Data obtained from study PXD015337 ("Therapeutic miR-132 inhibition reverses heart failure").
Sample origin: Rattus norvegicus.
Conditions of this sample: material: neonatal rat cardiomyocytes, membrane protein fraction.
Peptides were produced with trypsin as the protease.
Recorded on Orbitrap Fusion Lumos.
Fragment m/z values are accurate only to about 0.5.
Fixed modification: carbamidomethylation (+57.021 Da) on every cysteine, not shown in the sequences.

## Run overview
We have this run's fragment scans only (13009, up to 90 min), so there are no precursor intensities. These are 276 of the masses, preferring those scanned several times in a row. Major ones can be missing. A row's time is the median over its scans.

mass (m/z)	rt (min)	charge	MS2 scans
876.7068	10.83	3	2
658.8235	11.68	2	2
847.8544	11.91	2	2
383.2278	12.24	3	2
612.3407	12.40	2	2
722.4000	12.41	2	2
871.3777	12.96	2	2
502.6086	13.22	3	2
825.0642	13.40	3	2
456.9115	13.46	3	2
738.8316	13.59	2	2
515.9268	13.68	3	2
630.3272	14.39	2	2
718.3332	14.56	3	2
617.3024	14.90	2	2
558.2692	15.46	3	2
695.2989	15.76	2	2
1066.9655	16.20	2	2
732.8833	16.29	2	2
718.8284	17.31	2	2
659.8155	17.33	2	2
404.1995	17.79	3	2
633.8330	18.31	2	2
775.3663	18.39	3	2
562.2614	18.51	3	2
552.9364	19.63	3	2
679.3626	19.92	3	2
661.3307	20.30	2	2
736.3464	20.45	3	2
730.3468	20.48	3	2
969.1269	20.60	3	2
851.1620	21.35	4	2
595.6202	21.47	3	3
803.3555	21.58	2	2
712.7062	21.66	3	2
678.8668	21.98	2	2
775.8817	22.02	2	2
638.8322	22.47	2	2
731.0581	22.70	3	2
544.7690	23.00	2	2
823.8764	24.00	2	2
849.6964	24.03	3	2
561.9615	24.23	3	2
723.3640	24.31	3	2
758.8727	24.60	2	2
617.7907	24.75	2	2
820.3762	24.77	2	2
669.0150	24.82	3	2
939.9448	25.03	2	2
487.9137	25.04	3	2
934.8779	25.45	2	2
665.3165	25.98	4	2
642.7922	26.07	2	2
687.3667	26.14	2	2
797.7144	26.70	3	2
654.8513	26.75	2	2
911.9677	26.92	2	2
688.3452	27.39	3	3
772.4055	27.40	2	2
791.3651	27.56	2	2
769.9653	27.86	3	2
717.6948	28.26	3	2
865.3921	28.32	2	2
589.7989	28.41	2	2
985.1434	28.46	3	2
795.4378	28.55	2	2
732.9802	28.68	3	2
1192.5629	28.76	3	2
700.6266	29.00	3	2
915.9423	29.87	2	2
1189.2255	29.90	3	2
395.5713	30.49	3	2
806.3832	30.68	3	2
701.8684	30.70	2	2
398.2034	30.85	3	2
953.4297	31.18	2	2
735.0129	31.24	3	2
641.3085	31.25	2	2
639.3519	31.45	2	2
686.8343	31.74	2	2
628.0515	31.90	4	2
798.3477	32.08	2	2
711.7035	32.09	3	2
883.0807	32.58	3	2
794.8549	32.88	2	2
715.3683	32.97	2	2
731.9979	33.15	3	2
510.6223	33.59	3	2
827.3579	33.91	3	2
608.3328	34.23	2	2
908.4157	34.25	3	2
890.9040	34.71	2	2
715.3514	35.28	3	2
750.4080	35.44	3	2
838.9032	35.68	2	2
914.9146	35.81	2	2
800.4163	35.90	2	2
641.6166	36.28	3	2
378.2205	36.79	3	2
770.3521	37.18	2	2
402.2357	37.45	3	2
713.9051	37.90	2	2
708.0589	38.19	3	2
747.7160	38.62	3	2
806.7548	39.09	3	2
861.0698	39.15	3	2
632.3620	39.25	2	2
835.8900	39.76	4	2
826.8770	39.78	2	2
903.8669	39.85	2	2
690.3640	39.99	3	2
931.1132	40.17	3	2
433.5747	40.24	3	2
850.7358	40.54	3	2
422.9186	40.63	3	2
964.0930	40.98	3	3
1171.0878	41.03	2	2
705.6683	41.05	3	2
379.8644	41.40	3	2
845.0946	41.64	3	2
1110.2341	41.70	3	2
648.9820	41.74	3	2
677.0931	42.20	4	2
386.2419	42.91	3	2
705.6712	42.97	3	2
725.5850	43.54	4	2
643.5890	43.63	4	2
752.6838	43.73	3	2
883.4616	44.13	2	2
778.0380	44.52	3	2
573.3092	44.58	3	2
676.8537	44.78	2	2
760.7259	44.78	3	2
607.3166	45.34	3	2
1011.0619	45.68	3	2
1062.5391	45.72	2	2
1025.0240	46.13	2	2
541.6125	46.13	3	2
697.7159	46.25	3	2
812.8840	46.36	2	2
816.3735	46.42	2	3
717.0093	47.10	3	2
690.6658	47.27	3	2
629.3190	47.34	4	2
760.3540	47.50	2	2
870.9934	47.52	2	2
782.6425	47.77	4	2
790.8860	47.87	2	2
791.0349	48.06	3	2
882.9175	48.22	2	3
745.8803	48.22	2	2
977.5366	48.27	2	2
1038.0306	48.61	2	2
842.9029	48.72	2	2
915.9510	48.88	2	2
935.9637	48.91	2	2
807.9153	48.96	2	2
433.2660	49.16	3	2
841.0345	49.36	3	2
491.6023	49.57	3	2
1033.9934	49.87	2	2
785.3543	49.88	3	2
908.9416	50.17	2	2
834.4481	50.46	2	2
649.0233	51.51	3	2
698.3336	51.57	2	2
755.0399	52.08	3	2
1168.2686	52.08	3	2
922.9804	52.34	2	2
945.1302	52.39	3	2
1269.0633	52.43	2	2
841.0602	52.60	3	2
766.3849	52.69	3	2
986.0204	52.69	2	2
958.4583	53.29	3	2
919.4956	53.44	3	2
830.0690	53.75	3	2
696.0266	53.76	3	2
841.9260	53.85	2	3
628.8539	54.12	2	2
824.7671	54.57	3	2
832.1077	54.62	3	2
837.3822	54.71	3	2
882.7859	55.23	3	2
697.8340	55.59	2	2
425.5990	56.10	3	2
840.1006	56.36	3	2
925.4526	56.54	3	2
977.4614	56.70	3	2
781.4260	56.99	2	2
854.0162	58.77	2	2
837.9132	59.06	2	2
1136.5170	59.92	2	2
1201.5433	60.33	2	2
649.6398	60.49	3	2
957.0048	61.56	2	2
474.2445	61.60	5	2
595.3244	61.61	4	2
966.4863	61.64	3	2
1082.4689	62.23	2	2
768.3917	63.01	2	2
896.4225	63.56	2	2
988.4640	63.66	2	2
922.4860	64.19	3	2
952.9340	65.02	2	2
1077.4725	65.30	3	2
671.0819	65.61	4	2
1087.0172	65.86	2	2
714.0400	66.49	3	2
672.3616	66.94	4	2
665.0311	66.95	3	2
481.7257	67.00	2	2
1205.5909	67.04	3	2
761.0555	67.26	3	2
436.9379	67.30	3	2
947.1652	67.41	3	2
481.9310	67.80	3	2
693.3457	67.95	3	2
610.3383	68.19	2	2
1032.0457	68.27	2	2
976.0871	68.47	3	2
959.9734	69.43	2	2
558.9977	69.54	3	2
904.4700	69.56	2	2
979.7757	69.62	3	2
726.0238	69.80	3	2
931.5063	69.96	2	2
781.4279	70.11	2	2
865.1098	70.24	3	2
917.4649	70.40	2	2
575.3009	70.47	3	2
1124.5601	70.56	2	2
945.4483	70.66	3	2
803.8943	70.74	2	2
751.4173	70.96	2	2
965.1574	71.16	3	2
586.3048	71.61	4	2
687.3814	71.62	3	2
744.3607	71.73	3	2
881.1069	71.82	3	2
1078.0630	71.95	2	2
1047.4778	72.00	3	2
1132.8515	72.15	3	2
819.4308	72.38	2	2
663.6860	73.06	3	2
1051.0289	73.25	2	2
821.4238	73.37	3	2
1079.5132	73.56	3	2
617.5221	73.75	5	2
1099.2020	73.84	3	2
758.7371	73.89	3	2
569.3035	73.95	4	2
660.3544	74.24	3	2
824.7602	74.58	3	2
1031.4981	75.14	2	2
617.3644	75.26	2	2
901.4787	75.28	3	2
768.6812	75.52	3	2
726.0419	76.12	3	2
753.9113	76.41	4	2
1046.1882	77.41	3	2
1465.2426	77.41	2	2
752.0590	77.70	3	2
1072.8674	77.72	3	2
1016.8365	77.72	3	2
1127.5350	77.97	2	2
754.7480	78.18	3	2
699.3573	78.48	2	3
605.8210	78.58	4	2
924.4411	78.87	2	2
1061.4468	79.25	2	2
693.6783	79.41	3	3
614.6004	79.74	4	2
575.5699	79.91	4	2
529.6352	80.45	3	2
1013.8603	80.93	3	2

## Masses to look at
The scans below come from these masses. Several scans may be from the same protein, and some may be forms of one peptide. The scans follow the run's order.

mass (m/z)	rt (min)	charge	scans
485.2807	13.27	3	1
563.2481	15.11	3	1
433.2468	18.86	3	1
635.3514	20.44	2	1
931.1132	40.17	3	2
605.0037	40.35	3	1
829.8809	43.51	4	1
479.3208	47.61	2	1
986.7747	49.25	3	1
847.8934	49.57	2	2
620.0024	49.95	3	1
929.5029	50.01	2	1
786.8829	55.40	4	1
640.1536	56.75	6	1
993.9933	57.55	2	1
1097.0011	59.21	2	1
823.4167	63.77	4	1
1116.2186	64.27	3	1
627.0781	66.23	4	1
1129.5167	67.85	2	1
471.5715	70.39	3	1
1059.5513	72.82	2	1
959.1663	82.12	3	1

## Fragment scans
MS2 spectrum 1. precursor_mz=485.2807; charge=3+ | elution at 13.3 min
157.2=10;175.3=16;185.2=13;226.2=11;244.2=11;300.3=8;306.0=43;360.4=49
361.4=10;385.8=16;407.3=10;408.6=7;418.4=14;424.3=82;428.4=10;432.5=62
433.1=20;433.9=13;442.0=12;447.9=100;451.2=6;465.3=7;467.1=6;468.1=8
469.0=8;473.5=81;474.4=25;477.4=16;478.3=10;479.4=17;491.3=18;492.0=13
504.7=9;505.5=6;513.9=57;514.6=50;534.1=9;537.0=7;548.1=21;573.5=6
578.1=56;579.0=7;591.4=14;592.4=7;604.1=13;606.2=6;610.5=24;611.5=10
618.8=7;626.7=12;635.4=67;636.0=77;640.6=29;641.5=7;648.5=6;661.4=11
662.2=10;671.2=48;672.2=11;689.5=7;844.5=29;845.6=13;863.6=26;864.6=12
Candidate: LADKYPGVHIGKR, probability 99%
Labelled peaks:
175.3 y1
360.4 y3
473.5 y4
610.5 y5
306.0 y5++
863.6 y8
432.5 y8++
513.9 y9++
578.1 y10++
635.4 y11++
424.3 y11+++
671.2 y12++
447.9 y12+++
185.2 b2
300.3 b3
428.4 b4
591.4 b5
844.5 b8
491.3 b9++
548.1 b10++
640.6 b12++
573.5 b5-H2O
157.2 y1-H2O or a2
479.4 precursor-H2O+++
361.4 y3 iso1
474.4 y4 iso1
592.4 b5 iso1
611.5 y5 iso1
845.6 b8 iso1
864.6 y8 iso1

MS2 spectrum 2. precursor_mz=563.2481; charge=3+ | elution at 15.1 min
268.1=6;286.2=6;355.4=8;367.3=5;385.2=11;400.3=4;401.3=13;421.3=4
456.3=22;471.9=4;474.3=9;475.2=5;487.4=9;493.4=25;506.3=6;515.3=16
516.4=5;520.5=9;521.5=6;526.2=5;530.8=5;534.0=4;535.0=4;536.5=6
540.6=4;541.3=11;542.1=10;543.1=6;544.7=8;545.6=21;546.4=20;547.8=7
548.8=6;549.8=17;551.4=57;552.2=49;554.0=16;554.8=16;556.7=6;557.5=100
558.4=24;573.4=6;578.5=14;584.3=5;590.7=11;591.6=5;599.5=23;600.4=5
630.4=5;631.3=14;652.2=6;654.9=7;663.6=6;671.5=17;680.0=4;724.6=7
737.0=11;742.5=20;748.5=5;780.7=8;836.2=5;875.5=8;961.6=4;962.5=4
Candidate: QSFQVHSDEDNPER, probability 99%
Labelled peaks:
401.3 y3
515.3 y4
630.4 y5
961.6 y8
549.8 y9++
599.5 y10++
663.6 y11++
737.0 y12++
780.7 y13++
286.2 y2-H2O
474.3 b4-NH3
573.4 b5-NH3
456.3 b8-H2O++
578.5 b10-H2O++
557.5 precursor-H2O+++
516.4 y4 iso1

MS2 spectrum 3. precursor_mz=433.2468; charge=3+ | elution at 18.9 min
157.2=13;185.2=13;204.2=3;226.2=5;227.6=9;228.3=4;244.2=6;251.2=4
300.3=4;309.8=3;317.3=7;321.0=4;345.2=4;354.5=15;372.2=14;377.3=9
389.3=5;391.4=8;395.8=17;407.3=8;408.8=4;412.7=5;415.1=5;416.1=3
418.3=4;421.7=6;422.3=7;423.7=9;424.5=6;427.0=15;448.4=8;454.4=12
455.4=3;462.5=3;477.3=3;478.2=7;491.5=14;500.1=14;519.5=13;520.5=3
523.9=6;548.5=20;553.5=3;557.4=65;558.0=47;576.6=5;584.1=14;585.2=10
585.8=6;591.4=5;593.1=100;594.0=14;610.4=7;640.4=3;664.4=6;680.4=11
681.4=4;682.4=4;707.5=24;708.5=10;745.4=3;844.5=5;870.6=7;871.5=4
Compared with scan 1, this peptide measures about 156.10 Da lighter. The peaks in common include scan 1's b2, b5, b8 and b9++. Shifted by that mass, divided by the ion's charge: that scan's y3 to 204.2 (y2 here), y4 to 317.3 (y3 here), y5 to 454.4 (y4 here), y5++ to 227.6 (y4++ here), y8 to 707.5 (y7 here).
Candidate: LADKYPGVHIGK, probability 99%
Labelled peaks:
204.2 y2
317.3 y3
454.4 y4
227.6 y4++
553.5 y5
610.4 y6
707.5 y7
354.5 y7++
870.6 y8
500.1 y9++
557.4 y10++
372.2 y10+++
593.1 y11++
395.8 y11+++
185.2 b2
591.4 b5
745.4 b7
844.5 b8
491.5 b9++
576.6 b11++
584.1 y11-H2O++
157.2 a2
455.4 y4 iso1
708.5 y7 iso1
871.5 y8 iso1

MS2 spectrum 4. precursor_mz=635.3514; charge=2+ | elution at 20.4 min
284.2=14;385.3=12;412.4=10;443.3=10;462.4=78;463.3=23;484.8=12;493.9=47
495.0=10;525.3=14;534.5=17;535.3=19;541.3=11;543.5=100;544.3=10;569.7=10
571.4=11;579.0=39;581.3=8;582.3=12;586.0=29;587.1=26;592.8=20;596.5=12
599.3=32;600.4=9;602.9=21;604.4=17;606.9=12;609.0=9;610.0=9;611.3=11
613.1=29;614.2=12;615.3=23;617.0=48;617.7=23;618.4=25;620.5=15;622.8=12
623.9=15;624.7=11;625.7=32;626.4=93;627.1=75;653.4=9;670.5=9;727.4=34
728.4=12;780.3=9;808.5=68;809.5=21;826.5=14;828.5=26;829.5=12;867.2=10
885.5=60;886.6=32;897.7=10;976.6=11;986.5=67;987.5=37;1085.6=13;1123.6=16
Candidate: IAVTGTGAHPAFK, probability 99%
Labelled peaks:
462.4 y4
599.3 y5
670.5 y6
727.4 y7
828.5 y8
885.5 y9
443.3 y9++
986.5 y10
493.9 y10++
1085.6 y11
579.0 y12++
284.2 b3
385.3 b4
808.5 b9
976.6 b11
1123.6 b12
525.3 b6-H2O
653.4 b8-H2O
543.5 y11++ or b6
582.3 b7-H2O or y5-NH3
626.4 precursor-H2O++
463.3 y4 iso1
728.4 y7 iso1
809.5 b9 iso1
829.5 y8 iso1
886.6 y9 iso1
987.5 y10 iso1

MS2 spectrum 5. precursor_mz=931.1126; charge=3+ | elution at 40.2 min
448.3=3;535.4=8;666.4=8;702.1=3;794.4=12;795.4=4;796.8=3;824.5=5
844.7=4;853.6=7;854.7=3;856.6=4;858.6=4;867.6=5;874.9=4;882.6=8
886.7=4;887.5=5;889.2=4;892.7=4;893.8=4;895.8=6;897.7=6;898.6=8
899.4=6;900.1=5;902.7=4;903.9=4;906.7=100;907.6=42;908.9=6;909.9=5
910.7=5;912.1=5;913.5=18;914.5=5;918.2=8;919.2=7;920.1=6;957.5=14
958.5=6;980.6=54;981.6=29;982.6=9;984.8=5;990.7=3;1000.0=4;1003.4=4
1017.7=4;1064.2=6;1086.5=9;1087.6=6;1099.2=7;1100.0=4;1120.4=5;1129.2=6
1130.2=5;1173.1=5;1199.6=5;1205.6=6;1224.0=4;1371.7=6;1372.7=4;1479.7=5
Candidate: KTTTYTQGVPQSQGDLEYQMSTTAR, probability 99%
Labelled peaks:
448.3 y4
535.4 y5
666.4 y6
794.4 y7
957.5 y8
1086.5 y9
1199.6 y10
1371.7 y12
906.7 y16++
1099.2 y20++
824.5 b7
980.6 b9
1205.6 b11
918.2 b17++
1129.2 b20++
795.4 y7 iso1
958.5 y8 iso1
981.6 b9 iso1
1087.6 y9 iso1
1372.7 y12 iso1

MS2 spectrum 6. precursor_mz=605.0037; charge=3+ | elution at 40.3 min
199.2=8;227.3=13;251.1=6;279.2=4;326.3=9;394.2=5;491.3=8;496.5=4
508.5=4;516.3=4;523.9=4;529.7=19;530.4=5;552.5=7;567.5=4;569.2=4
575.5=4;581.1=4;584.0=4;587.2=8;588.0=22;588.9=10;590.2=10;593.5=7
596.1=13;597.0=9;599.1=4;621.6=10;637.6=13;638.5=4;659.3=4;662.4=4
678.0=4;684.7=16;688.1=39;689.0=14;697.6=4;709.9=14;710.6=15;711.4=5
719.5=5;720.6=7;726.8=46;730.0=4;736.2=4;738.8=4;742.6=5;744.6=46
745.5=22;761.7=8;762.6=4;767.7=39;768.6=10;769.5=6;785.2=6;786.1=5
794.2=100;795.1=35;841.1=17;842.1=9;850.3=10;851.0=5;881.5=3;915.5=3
Candidate: LLVITVATKENDGFHR, probability 99%
Labelled peaks:
516.3 y4
552.5 y9++
588.0 y10++
637.6 y11++
688.1 y12++
744.6 y13++
794.2 y14++
529.7 y14+++
227.3 b2
326.3 b3
710.6 b7
678.0 b13++
621.6 b6-H2O
199.2 a2
711.4 b7 iso1

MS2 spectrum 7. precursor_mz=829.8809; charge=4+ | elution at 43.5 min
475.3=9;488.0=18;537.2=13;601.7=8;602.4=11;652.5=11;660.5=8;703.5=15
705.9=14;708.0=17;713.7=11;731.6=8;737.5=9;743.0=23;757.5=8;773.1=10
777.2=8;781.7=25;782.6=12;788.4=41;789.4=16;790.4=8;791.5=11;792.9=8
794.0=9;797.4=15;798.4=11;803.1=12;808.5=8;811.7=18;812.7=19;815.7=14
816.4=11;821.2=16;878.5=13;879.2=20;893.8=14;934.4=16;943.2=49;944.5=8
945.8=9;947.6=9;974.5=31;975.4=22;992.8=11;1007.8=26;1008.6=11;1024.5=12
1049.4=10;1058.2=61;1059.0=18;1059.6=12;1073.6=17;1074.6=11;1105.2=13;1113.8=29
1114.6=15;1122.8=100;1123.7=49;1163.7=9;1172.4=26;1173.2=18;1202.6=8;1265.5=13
Candidate: HVEMYQWVETEESNEYTEDGQVKKETK, probability 90%
Labelled peaks:
878.5 y15++
943.2 y16++
1007.8 y17++
1058.2 y18++
1122.8 y19++
1172.4 y20++
1265.5 y21++
660.5 b5
788.4 b6
974.5 b7
488.0 b7++
1073.6 b8
1202.6 b9
601.7 b9++
652.5 b10++
789.4 b6 iso1
975.4 b7 iso1
1074.6 b8 iso1

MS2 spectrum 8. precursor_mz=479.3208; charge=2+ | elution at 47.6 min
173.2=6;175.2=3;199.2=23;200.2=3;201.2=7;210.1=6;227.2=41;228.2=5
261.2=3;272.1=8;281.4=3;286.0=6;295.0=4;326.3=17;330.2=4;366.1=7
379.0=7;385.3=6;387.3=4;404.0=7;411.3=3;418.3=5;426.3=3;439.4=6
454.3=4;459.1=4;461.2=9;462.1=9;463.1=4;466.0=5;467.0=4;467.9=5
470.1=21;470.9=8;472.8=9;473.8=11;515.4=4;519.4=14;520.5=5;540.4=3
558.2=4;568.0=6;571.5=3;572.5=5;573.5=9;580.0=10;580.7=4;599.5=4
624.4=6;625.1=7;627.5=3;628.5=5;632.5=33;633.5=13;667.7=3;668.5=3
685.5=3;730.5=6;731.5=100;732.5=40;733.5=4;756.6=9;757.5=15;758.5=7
Candidate: LLVITVATK, probability 50%; LLVLTVATK, probability 50%
The sequence fits with Ile and with Leu.
Labelled peaks for the first candidate:
418.3 y4
519.4 y5
632.5 y6
731.5 y7
227.2 b2
326.3 b3
439.4 b4
540.4 b5
199.2 a2
470.1 precursor-H2O++
520.5 y5 iso1
633.5 y6 iso1
732.5 y7 iso1

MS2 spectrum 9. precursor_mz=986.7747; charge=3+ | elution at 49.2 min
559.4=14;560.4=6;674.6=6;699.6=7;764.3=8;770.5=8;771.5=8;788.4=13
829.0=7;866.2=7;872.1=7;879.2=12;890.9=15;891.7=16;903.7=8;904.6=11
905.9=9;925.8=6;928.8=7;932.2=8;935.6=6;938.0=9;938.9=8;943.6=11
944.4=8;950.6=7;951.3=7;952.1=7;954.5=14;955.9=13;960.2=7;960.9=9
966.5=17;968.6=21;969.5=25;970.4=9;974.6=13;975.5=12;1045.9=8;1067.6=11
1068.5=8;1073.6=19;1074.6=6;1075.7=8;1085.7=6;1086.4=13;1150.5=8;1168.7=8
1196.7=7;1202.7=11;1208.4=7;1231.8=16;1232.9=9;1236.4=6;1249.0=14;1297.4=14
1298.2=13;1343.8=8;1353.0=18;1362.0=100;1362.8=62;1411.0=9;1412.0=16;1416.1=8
Relative to scan 7, the neutral mass is about 358.19 Da lighter. The peaks in common include that scan's b6, b7, b8 and b9. Moved by the same mass, divided by the ion's charge: that scan's y15++ to 699.6 (y12++ here), y16++ to 764.3 (y13++ here), y18++ to 879.2 (y15++ here), y19++ to 943.6 (y16++ here), y21++ to 1086.4 (y18++ here).
Candidate: HVEMYQWVETEESNEYTEDGQVKK, probability 99%
Labelled peaks:
559.4 y5
674.6 y6
904.6 y8
1067.6 y9
1196.7 y10
699.6 y12++
764.3 y13++
879.2 y15++
943.6 y16++
1086.4 y18++
1231.8 y20++
1297.4 y21++
1362.0 y22++
788.4 b6
974.6 b7
1073.6 b8
1202.7 b9
560.4 y5 iso1
1068.5 y9 iso1
1074.6 b8 iso1

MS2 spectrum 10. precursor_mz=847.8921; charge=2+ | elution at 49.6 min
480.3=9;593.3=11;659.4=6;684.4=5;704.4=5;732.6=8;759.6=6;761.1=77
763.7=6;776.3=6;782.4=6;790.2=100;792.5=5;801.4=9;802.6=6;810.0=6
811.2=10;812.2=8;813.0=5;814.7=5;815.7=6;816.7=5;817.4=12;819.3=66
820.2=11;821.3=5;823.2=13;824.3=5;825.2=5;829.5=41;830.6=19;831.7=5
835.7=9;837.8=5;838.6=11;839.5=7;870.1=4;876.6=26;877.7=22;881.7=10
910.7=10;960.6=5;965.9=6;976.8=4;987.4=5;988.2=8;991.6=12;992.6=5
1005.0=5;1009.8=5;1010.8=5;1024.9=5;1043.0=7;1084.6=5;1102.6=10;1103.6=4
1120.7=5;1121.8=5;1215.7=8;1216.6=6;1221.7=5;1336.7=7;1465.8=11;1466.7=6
Candidate: TQEDTEDPSVIGEFK, probability 99%
Labelled peaks:
480.3 y4
593.3 y5
876.6 y8
991.6 y9
1120.7 y10
1221.7 y11
1336.7 y12
1465.8 y13
704.4 b6
819.3 b7
1215.7 b11
801.4 b7-H2O
1084.6 b10-H2O
1102.6 b10 or y10-H2O
820.2 b7 iso1
992.6 y9 iso1
1216.6 b11 iso1
1466.7 y13 iso1

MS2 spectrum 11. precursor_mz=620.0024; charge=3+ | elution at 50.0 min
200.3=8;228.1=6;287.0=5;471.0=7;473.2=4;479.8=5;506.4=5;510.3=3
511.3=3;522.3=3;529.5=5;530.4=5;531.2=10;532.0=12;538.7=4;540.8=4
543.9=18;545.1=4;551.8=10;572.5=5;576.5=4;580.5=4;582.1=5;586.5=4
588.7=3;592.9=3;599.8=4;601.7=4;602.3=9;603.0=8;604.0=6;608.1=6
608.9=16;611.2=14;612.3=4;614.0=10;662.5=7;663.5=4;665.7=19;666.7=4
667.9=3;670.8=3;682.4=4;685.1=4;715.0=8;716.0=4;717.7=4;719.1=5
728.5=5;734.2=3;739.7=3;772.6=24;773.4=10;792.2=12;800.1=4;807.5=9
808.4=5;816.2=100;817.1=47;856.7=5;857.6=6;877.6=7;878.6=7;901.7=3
Candidate: NLSDVATKQEGLENVLK, probability 99%
Labelled peaks:
473.2 y4
602.3 y5
665.7 y12++
715.0 y13++
816.2 y15++
228.1 b2
543.9 b10++
772.6 y14++ or y7
614.0 precursor-H2O+++

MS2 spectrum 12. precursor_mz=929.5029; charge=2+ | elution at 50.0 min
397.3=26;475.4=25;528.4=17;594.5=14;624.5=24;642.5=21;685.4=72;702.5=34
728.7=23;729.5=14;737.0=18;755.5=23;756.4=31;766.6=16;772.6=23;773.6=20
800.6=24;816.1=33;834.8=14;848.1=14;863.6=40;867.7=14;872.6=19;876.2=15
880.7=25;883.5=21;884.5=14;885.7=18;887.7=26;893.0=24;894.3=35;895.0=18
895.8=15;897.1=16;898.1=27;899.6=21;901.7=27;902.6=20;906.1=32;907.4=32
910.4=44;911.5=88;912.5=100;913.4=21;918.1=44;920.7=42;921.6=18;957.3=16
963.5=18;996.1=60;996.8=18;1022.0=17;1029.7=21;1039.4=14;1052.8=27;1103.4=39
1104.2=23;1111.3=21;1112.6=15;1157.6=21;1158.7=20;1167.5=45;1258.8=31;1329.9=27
Candidate: NLSDVATKQEGLENVLK, probability 99%
Labelled peaks:
772.6 y7
901.7 y8
1029.7 y9
1157.6 y10
1258.8 y11
1329.9 y12
816.1 y15++
872.6 y16++
755.5 y7-NH3
920.7 precursor-H2O++
902.6 y8 iso1

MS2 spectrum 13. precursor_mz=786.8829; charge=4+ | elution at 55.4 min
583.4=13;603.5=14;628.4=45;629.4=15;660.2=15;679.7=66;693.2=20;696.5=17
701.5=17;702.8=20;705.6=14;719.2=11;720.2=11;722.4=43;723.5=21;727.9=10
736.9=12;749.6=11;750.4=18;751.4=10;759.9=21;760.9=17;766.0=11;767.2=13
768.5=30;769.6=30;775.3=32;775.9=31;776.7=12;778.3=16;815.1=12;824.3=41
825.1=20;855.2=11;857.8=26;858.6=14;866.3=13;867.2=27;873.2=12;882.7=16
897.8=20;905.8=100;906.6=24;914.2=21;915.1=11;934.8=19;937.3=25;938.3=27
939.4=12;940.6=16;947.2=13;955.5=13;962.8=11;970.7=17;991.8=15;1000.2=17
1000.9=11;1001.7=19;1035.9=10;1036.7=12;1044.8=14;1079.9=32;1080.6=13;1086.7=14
Candidate: YYQHLYSIHLAEQPEESTMQLADHIK, probability 99%
Labelled peaks:
583.4 y5
696.5 y6
914.2 y16++
970.7 y17++
1001.7 b16++
824.3 y7 or b13++
955.5 y8 or b7

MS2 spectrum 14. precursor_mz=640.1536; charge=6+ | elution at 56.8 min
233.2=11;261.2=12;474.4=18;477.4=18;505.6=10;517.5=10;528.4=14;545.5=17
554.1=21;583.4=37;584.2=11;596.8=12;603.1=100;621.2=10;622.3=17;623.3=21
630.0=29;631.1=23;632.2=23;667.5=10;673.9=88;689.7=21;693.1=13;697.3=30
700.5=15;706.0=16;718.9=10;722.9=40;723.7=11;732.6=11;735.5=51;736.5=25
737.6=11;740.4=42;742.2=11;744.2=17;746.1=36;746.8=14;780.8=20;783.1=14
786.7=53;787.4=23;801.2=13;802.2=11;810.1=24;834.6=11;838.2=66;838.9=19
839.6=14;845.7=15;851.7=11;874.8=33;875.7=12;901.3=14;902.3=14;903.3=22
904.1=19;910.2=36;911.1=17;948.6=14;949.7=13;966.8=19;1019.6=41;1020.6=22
Candidate: NNIDKLEGDHQLIQEALVFDNKHTNYTMEHIR, probability 90%
Labelled peaks:
786.7 y6
740.4 y18+++
746.1 b13++
810.1 b14++
874.8 b15++
910.2 b16++
966.8 b17++

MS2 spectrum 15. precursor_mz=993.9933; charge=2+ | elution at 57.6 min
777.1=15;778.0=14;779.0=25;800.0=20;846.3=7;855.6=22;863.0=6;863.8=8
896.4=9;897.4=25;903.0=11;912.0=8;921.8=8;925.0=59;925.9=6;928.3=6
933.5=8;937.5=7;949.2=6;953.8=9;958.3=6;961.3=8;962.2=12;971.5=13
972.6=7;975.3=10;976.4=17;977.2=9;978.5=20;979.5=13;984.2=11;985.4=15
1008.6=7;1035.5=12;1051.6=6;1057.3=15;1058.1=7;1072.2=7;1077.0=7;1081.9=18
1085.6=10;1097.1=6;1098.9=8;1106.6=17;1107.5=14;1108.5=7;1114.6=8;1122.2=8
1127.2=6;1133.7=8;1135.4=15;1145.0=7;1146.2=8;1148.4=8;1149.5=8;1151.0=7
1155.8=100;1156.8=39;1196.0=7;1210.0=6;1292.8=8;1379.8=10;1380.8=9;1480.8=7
Candidate: YLTQTSGKEPTWNFWK picked at isotope +1, probability 85%; none of these, probability 15%
Labelled peaks:
978.5 y7
1292.8 y10
1379.8 y11
1480.8 y12
855.6 y14++
1008.6 b9
979.5 y7 iso1
1380.8 y11 iso1

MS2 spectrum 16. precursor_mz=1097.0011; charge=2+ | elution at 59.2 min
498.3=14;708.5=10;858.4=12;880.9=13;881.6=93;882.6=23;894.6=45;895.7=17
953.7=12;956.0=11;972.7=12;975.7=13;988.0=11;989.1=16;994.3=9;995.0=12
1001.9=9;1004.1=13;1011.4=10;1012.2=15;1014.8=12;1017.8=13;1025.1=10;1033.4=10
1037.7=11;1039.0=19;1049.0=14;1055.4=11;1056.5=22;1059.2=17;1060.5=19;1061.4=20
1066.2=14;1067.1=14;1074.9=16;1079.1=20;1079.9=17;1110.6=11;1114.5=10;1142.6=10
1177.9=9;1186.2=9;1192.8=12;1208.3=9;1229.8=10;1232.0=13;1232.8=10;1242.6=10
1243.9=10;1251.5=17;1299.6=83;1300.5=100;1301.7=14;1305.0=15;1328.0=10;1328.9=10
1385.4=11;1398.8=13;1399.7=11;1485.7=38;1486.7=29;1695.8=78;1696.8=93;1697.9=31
Candidate: GIQAQPISVGYCEQEFEHT, probability 90%
Labelled peaks:
1242.6 y9
1299.6 y10
1398.8 y11
1485.7 y12
1695.8 y14
1012.2 y17++
498.3 b5
708.5 b7
894.6 b9
1037.7 b18++
895.7 b9 iso1
1399.7 y11 iso1
1486.7 y12 iso1
1696.8 y14 iso1

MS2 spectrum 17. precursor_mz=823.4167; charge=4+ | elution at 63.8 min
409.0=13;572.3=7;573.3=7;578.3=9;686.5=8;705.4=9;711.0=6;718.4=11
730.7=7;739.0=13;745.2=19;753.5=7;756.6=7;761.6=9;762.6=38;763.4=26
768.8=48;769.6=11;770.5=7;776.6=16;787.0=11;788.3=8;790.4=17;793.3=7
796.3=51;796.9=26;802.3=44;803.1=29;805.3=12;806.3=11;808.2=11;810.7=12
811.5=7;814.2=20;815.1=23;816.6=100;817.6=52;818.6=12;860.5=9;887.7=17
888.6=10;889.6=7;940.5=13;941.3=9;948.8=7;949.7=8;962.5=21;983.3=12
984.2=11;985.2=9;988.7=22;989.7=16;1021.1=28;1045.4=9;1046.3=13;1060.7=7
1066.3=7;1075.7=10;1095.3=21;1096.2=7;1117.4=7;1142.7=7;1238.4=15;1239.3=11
Candidate: NFDREIGHKNPSAMAVESFTATAPFVQIGR, probability 90%
Labelled peaks:
572.3 y5
816.6 y7
409.0 y7++
887.7 y8
988.7 y9
762.6 y14++
948.8 y18++
1066.3 b19++
768.8 b21+++
802.3 b22+++
1238.4 b23++
1142.7 y11-H2O
817.6 y7 iso1
888.6 y8 iso1
989.7 y9 iso1

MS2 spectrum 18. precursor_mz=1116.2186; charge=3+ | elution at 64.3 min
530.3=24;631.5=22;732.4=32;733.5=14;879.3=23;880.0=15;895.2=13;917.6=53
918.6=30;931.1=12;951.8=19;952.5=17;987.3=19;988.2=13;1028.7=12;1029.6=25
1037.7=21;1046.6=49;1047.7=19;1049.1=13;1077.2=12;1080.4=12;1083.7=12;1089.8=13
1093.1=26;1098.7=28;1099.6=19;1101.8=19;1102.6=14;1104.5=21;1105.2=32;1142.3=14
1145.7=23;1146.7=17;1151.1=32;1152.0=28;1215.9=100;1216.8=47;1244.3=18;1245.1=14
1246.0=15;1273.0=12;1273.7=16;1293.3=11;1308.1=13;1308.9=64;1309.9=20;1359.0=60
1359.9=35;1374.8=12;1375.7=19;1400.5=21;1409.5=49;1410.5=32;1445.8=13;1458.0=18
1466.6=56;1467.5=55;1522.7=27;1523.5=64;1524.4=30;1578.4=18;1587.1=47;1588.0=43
Candidate: VREAMCPGVSGEDSSLLLATQVEGQTTNLQR, probability 99%
Labelled peaks:
530.3 y4
631.5 y5
732.4 y6
917.6 y8
1046.6 y9
1145.7 y10
1374.8 y12
1445.8 y13
895.2 b17++
951.8 b18++
987.3 b19++
1101.8 b21++
1151.1 b22++
1215.9 b23++
1244.3 b24++
1308.1 b25++
1359.0 b26++
1409.5 b27++
1466.6 b28++
1522.7 b29++
1587.1 b30++
1142.3 b22-H2O++
1037.7 y19++ or b20++
1273.7 y11 or b12
733.5 y6 iso1
918.6 y8 iso1
1047.7 y9 iso1
1146.7 y10 iso1

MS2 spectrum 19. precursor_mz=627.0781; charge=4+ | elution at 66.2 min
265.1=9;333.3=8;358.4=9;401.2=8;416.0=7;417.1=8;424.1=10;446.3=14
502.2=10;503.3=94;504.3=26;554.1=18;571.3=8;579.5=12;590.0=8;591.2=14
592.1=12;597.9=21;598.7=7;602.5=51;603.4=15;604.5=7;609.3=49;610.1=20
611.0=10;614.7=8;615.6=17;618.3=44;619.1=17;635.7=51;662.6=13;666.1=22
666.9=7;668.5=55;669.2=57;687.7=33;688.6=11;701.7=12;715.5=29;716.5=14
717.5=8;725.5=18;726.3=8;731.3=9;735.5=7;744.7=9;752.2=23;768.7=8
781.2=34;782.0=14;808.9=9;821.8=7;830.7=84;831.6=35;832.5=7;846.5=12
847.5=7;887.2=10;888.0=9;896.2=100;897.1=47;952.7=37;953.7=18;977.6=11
Candidate: QMKNDMAALTAAGKEVMIVGIGEK, probability 99%
Labelled peaks:
333.3 y3
446.3 y4
503.3 y5
602.5 y6
715.5 y7
358.4 y7++
846.5 y8
424.1 y8++
666.1 y13++
701.7 y14++
752.2 y15++
808.9 y16++
781.2 b15++
830.7 b16++
896.2 b17++
597.9 b17+++
952.7 b18++
635.7 b18+++
668.5 b19+++
687.7 b20+++
725.5 b21+++
731.3 b6-NH3
887.2 b17-H2O++
502.2 b4 or b9++
504.3 y5 iso1
603.4 y6 iso1
847.5 y8 iso1

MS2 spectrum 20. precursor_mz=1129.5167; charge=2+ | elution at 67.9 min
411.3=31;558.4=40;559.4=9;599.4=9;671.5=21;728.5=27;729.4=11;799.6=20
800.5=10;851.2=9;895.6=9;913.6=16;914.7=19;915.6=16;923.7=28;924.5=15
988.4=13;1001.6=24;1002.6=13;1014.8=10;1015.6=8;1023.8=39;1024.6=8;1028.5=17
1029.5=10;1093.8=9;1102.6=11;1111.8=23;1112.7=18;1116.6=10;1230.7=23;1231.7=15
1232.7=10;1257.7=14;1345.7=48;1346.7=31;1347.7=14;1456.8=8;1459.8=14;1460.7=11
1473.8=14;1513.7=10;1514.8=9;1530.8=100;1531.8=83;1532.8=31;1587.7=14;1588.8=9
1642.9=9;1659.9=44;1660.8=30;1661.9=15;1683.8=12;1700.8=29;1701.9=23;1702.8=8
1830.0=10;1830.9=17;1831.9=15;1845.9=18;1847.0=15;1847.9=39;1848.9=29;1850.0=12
Candidate: LVAEWEGQDNDSDQLFYTK, probability 99%
Labelled peaks:
411.3 y3
558.4 y4
671.5 y5
799.6 y6
914.7 y7
1001.6 y8
1116.6 y9
1230.7 y10
1345.7 y11
1473.8 y12
1530.8 y13
1659.9 y14
1845.9 y15
923.7 y15++
1023.8 y17++
599.4 b5
728.5 b6
913.6 b8
1028.5 b9
1257.7 b11
1459.8 b13
1587.7 b14
1700.8 b15
1847.9 b16
1456.8 y12-NH3
895.6 b8-H2O
1683.8 b15-NH3
1830.0 b16-H2O
1830.9 b16-NH3
559.4 y4 iso1
729.4 b6 iso1
800.5 y6 iso1
1002.6 y8 iso1
1029.5 b9 iso1
1231.7 y10 iso1
1346.7 y11 iso1
1460.7 b13 iso1
1531.8 y13 iso1
1588.8 b14 iso1
1660.8 y14 iso1
1701.9 b15 iso1
1831.9 b16-NH3 iso1
1847.0 y15 iso1
1848.9 b16 iso1

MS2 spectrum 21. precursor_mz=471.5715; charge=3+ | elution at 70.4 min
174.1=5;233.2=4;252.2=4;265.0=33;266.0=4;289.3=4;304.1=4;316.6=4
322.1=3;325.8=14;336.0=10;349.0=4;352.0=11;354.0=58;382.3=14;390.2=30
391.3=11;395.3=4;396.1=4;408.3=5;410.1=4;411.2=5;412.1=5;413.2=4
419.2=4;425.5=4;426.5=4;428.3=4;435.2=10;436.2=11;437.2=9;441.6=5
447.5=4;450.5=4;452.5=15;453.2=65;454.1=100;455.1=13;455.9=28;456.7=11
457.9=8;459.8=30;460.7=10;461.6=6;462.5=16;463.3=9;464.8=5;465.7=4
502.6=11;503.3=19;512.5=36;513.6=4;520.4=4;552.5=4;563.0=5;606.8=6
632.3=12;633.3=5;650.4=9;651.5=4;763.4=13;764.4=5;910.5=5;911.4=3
Candidate: QQEVFMFLTNR, probability 99%
Labelled peaks:
289.3 y2
390.2 y3
503.3 y4
252.2 y4++
650.4 y5
325.8 y5++
464.8 y7++
632.3 b5
763.4 b6
512.5 b8++
382.3 b6++ or y6-H2O++
455.9 b7++ or y7-H2O++
633.3 b5 iso1
651.5 y5 iso1

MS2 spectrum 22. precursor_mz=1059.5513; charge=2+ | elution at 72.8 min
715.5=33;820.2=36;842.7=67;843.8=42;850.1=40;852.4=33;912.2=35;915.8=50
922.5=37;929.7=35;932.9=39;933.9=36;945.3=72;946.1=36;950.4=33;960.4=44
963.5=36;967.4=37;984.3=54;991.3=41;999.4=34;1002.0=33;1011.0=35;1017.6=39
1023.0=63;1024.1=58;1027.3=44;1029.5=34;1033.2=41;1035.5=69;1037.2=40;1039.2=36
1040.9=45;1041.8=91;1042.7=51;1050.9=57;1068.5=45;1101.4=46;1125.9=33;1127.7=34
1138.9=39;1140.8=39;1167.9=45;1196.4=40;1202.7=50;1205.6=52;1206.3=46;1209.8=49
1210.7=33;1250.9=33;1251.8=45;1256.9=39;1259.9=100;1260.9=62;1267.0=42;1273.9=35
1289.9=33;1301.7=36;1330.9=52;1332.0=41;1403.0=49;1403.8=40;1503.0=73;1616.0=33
Candidate: NDMAALTAAGKEVMIVGIGEK, probability 90%
Labelled peaks:
715.5 y7
1202.7 y11
1259.9 y12
1330.9 y13
1503.0 y15
1616.0 y16
945.3 y19++
1050.9 precursor-H2O++
1260.9 y12 iso1
1332.0 y13 iso1

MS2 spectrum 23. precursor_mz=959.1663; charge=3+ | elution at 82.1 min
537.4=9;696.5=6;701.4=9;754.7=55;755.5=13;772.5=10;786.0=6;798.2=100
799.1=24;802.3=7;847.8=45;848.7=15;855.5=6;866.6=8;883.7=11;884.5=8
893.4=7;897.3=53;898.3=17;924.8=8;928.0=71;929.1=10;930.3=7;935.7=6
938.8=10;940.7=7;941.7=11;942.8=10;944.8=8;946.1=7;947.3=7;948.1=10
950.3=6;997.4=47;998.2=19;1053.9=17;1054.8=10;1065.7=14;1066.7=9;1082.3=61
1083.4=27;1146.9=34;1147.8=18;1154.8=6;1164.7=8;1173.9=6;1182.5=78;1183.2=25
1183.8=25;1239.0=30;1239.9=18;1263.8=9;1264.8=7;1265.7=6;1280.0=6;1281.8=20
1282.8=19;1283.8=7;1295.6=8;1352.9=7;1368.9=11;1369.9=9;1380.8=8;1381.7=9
Candidate: TANLLAEGLSLVVSPDSIHSVAPENEGR, probability 90%
Labelled peaks:
701.4 y6
1295.6 y12
754.7 y14++
798.2 y15++
847.8 y16++
897.3 y17++
997.4 y19++
1053.9 y20++
1082.3 y21++
1146.9 y22++
1239.0 y24++
1182.5 b12 or y23++

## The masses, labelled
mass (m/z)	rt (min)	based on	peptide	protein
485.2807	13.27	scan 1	LADKYPGVHIGKR	Plod2
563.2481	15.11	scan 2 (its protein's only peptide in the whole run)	QSFQVHSDEDNPER	Lyrm9 (rests on one peptide)
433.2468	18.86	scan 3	LADKYPGVHIGK	Plod2
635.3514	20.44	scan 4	IAVTGTGAHPAFK	Gpx7
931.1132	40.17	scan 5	KTTTYTQGVPQSQGDLEYQMSTTAR	Jup
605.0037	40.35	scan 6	LLVITVATKENDGFHR	Plod2
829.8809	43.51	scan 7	HVEMYQWVETEESNEYTEDGQVKKETK	Tmem43
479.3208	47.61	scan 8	LLVITVATK (I or L uncertain)	Plod2 (or a close relative)
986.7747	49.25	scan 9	HVEMYQWVETEESNEYTEDGQVKK	Tmem43
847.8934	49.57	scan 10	TQEDTEDPSVIGEFK	Dysf
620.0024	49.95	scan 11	NLSDVATKQEGLENVLK	Jup
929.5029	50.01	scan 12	NLSDVATKQEGLENVLK	Jup
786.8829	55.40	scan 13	YYQHLYSIHLAEQPEESTMQLADHIK	Dctn1
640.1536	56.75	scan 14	NNIDKLEGDHQLIQEALVFDNKHTNYTMEHIR	Actn2
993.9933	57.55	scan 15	YLTQTSGKEPTWNFWK picked at isotope +1	Gpx7
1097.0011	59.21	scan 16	GIQAQPISVGYCEQEFEHT	Hexa
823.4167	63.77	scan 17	NFDREIGHKNPSAMAVESFTATAPFVQIGR	Tmem43
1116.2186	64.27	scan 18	VREAMCPGVSGEDSSLLLATQVEGQTTNLQR	Jup
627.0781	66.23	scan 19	QMKNDMAALTAAGKEVMIVGIGEK	Atp5f1c
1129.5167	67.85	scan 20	LVAEWEGQDNDSDQLFYTK	Plod1
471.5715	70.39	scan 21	QQEVFMFLTNR	Plod1
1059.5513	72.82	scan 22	NDMAALTAAGKEVMIVGIGEK	Atp5f1c
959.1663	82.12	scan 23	TANLLAEGLSLVVSPDSIHSVAPENEGR	Tmem43

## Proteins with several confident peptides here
- Scans 1, 3, 6 and 8: 4 peptides of Procollagen-lysine,2-oxoglutarate 5-dioxygenase 2 (Plod2, Q811A3). These scans cover residues 39-54 and 150-162 of its 737 residues. 1 of the peptides could also come from a close relative.
- Scans 4 and 15: 2 peptides of Glutathione peroxidase (Gpx7, A0A8I6ARN0). These scans cover residues 117-145 of its 238 residues.
- Scans 5, 11, 12 and 18: 3 peptides of Junction plakoglobin (Jup, Q6P0K8). These scans cover residues 57-81, 85-115 and 378-394 of its 745 residues.
- Scans 7, 9, 17 and 23: 4 peptides of Transmembrane protein 43 (Tmem43, Q5XIP9). These scans cover residues 60-87, 118-144 and 160-189 of its 400 residues.
- Scans 19 and 22: 2 peptides of ATP synthase F(1) complex subunit gamma, mitochondrial (Atp5f1c, P35435). These scans cover residues 88-111 of its 273 residues.
- Scans 20 and 21: 2 peptides of Procollagen-lysine,2-oxoglutarate 5-dioxygenase 1 (Plod1, Q63321). These scans cover residues 168-186 and 490-500 of its 728 residues.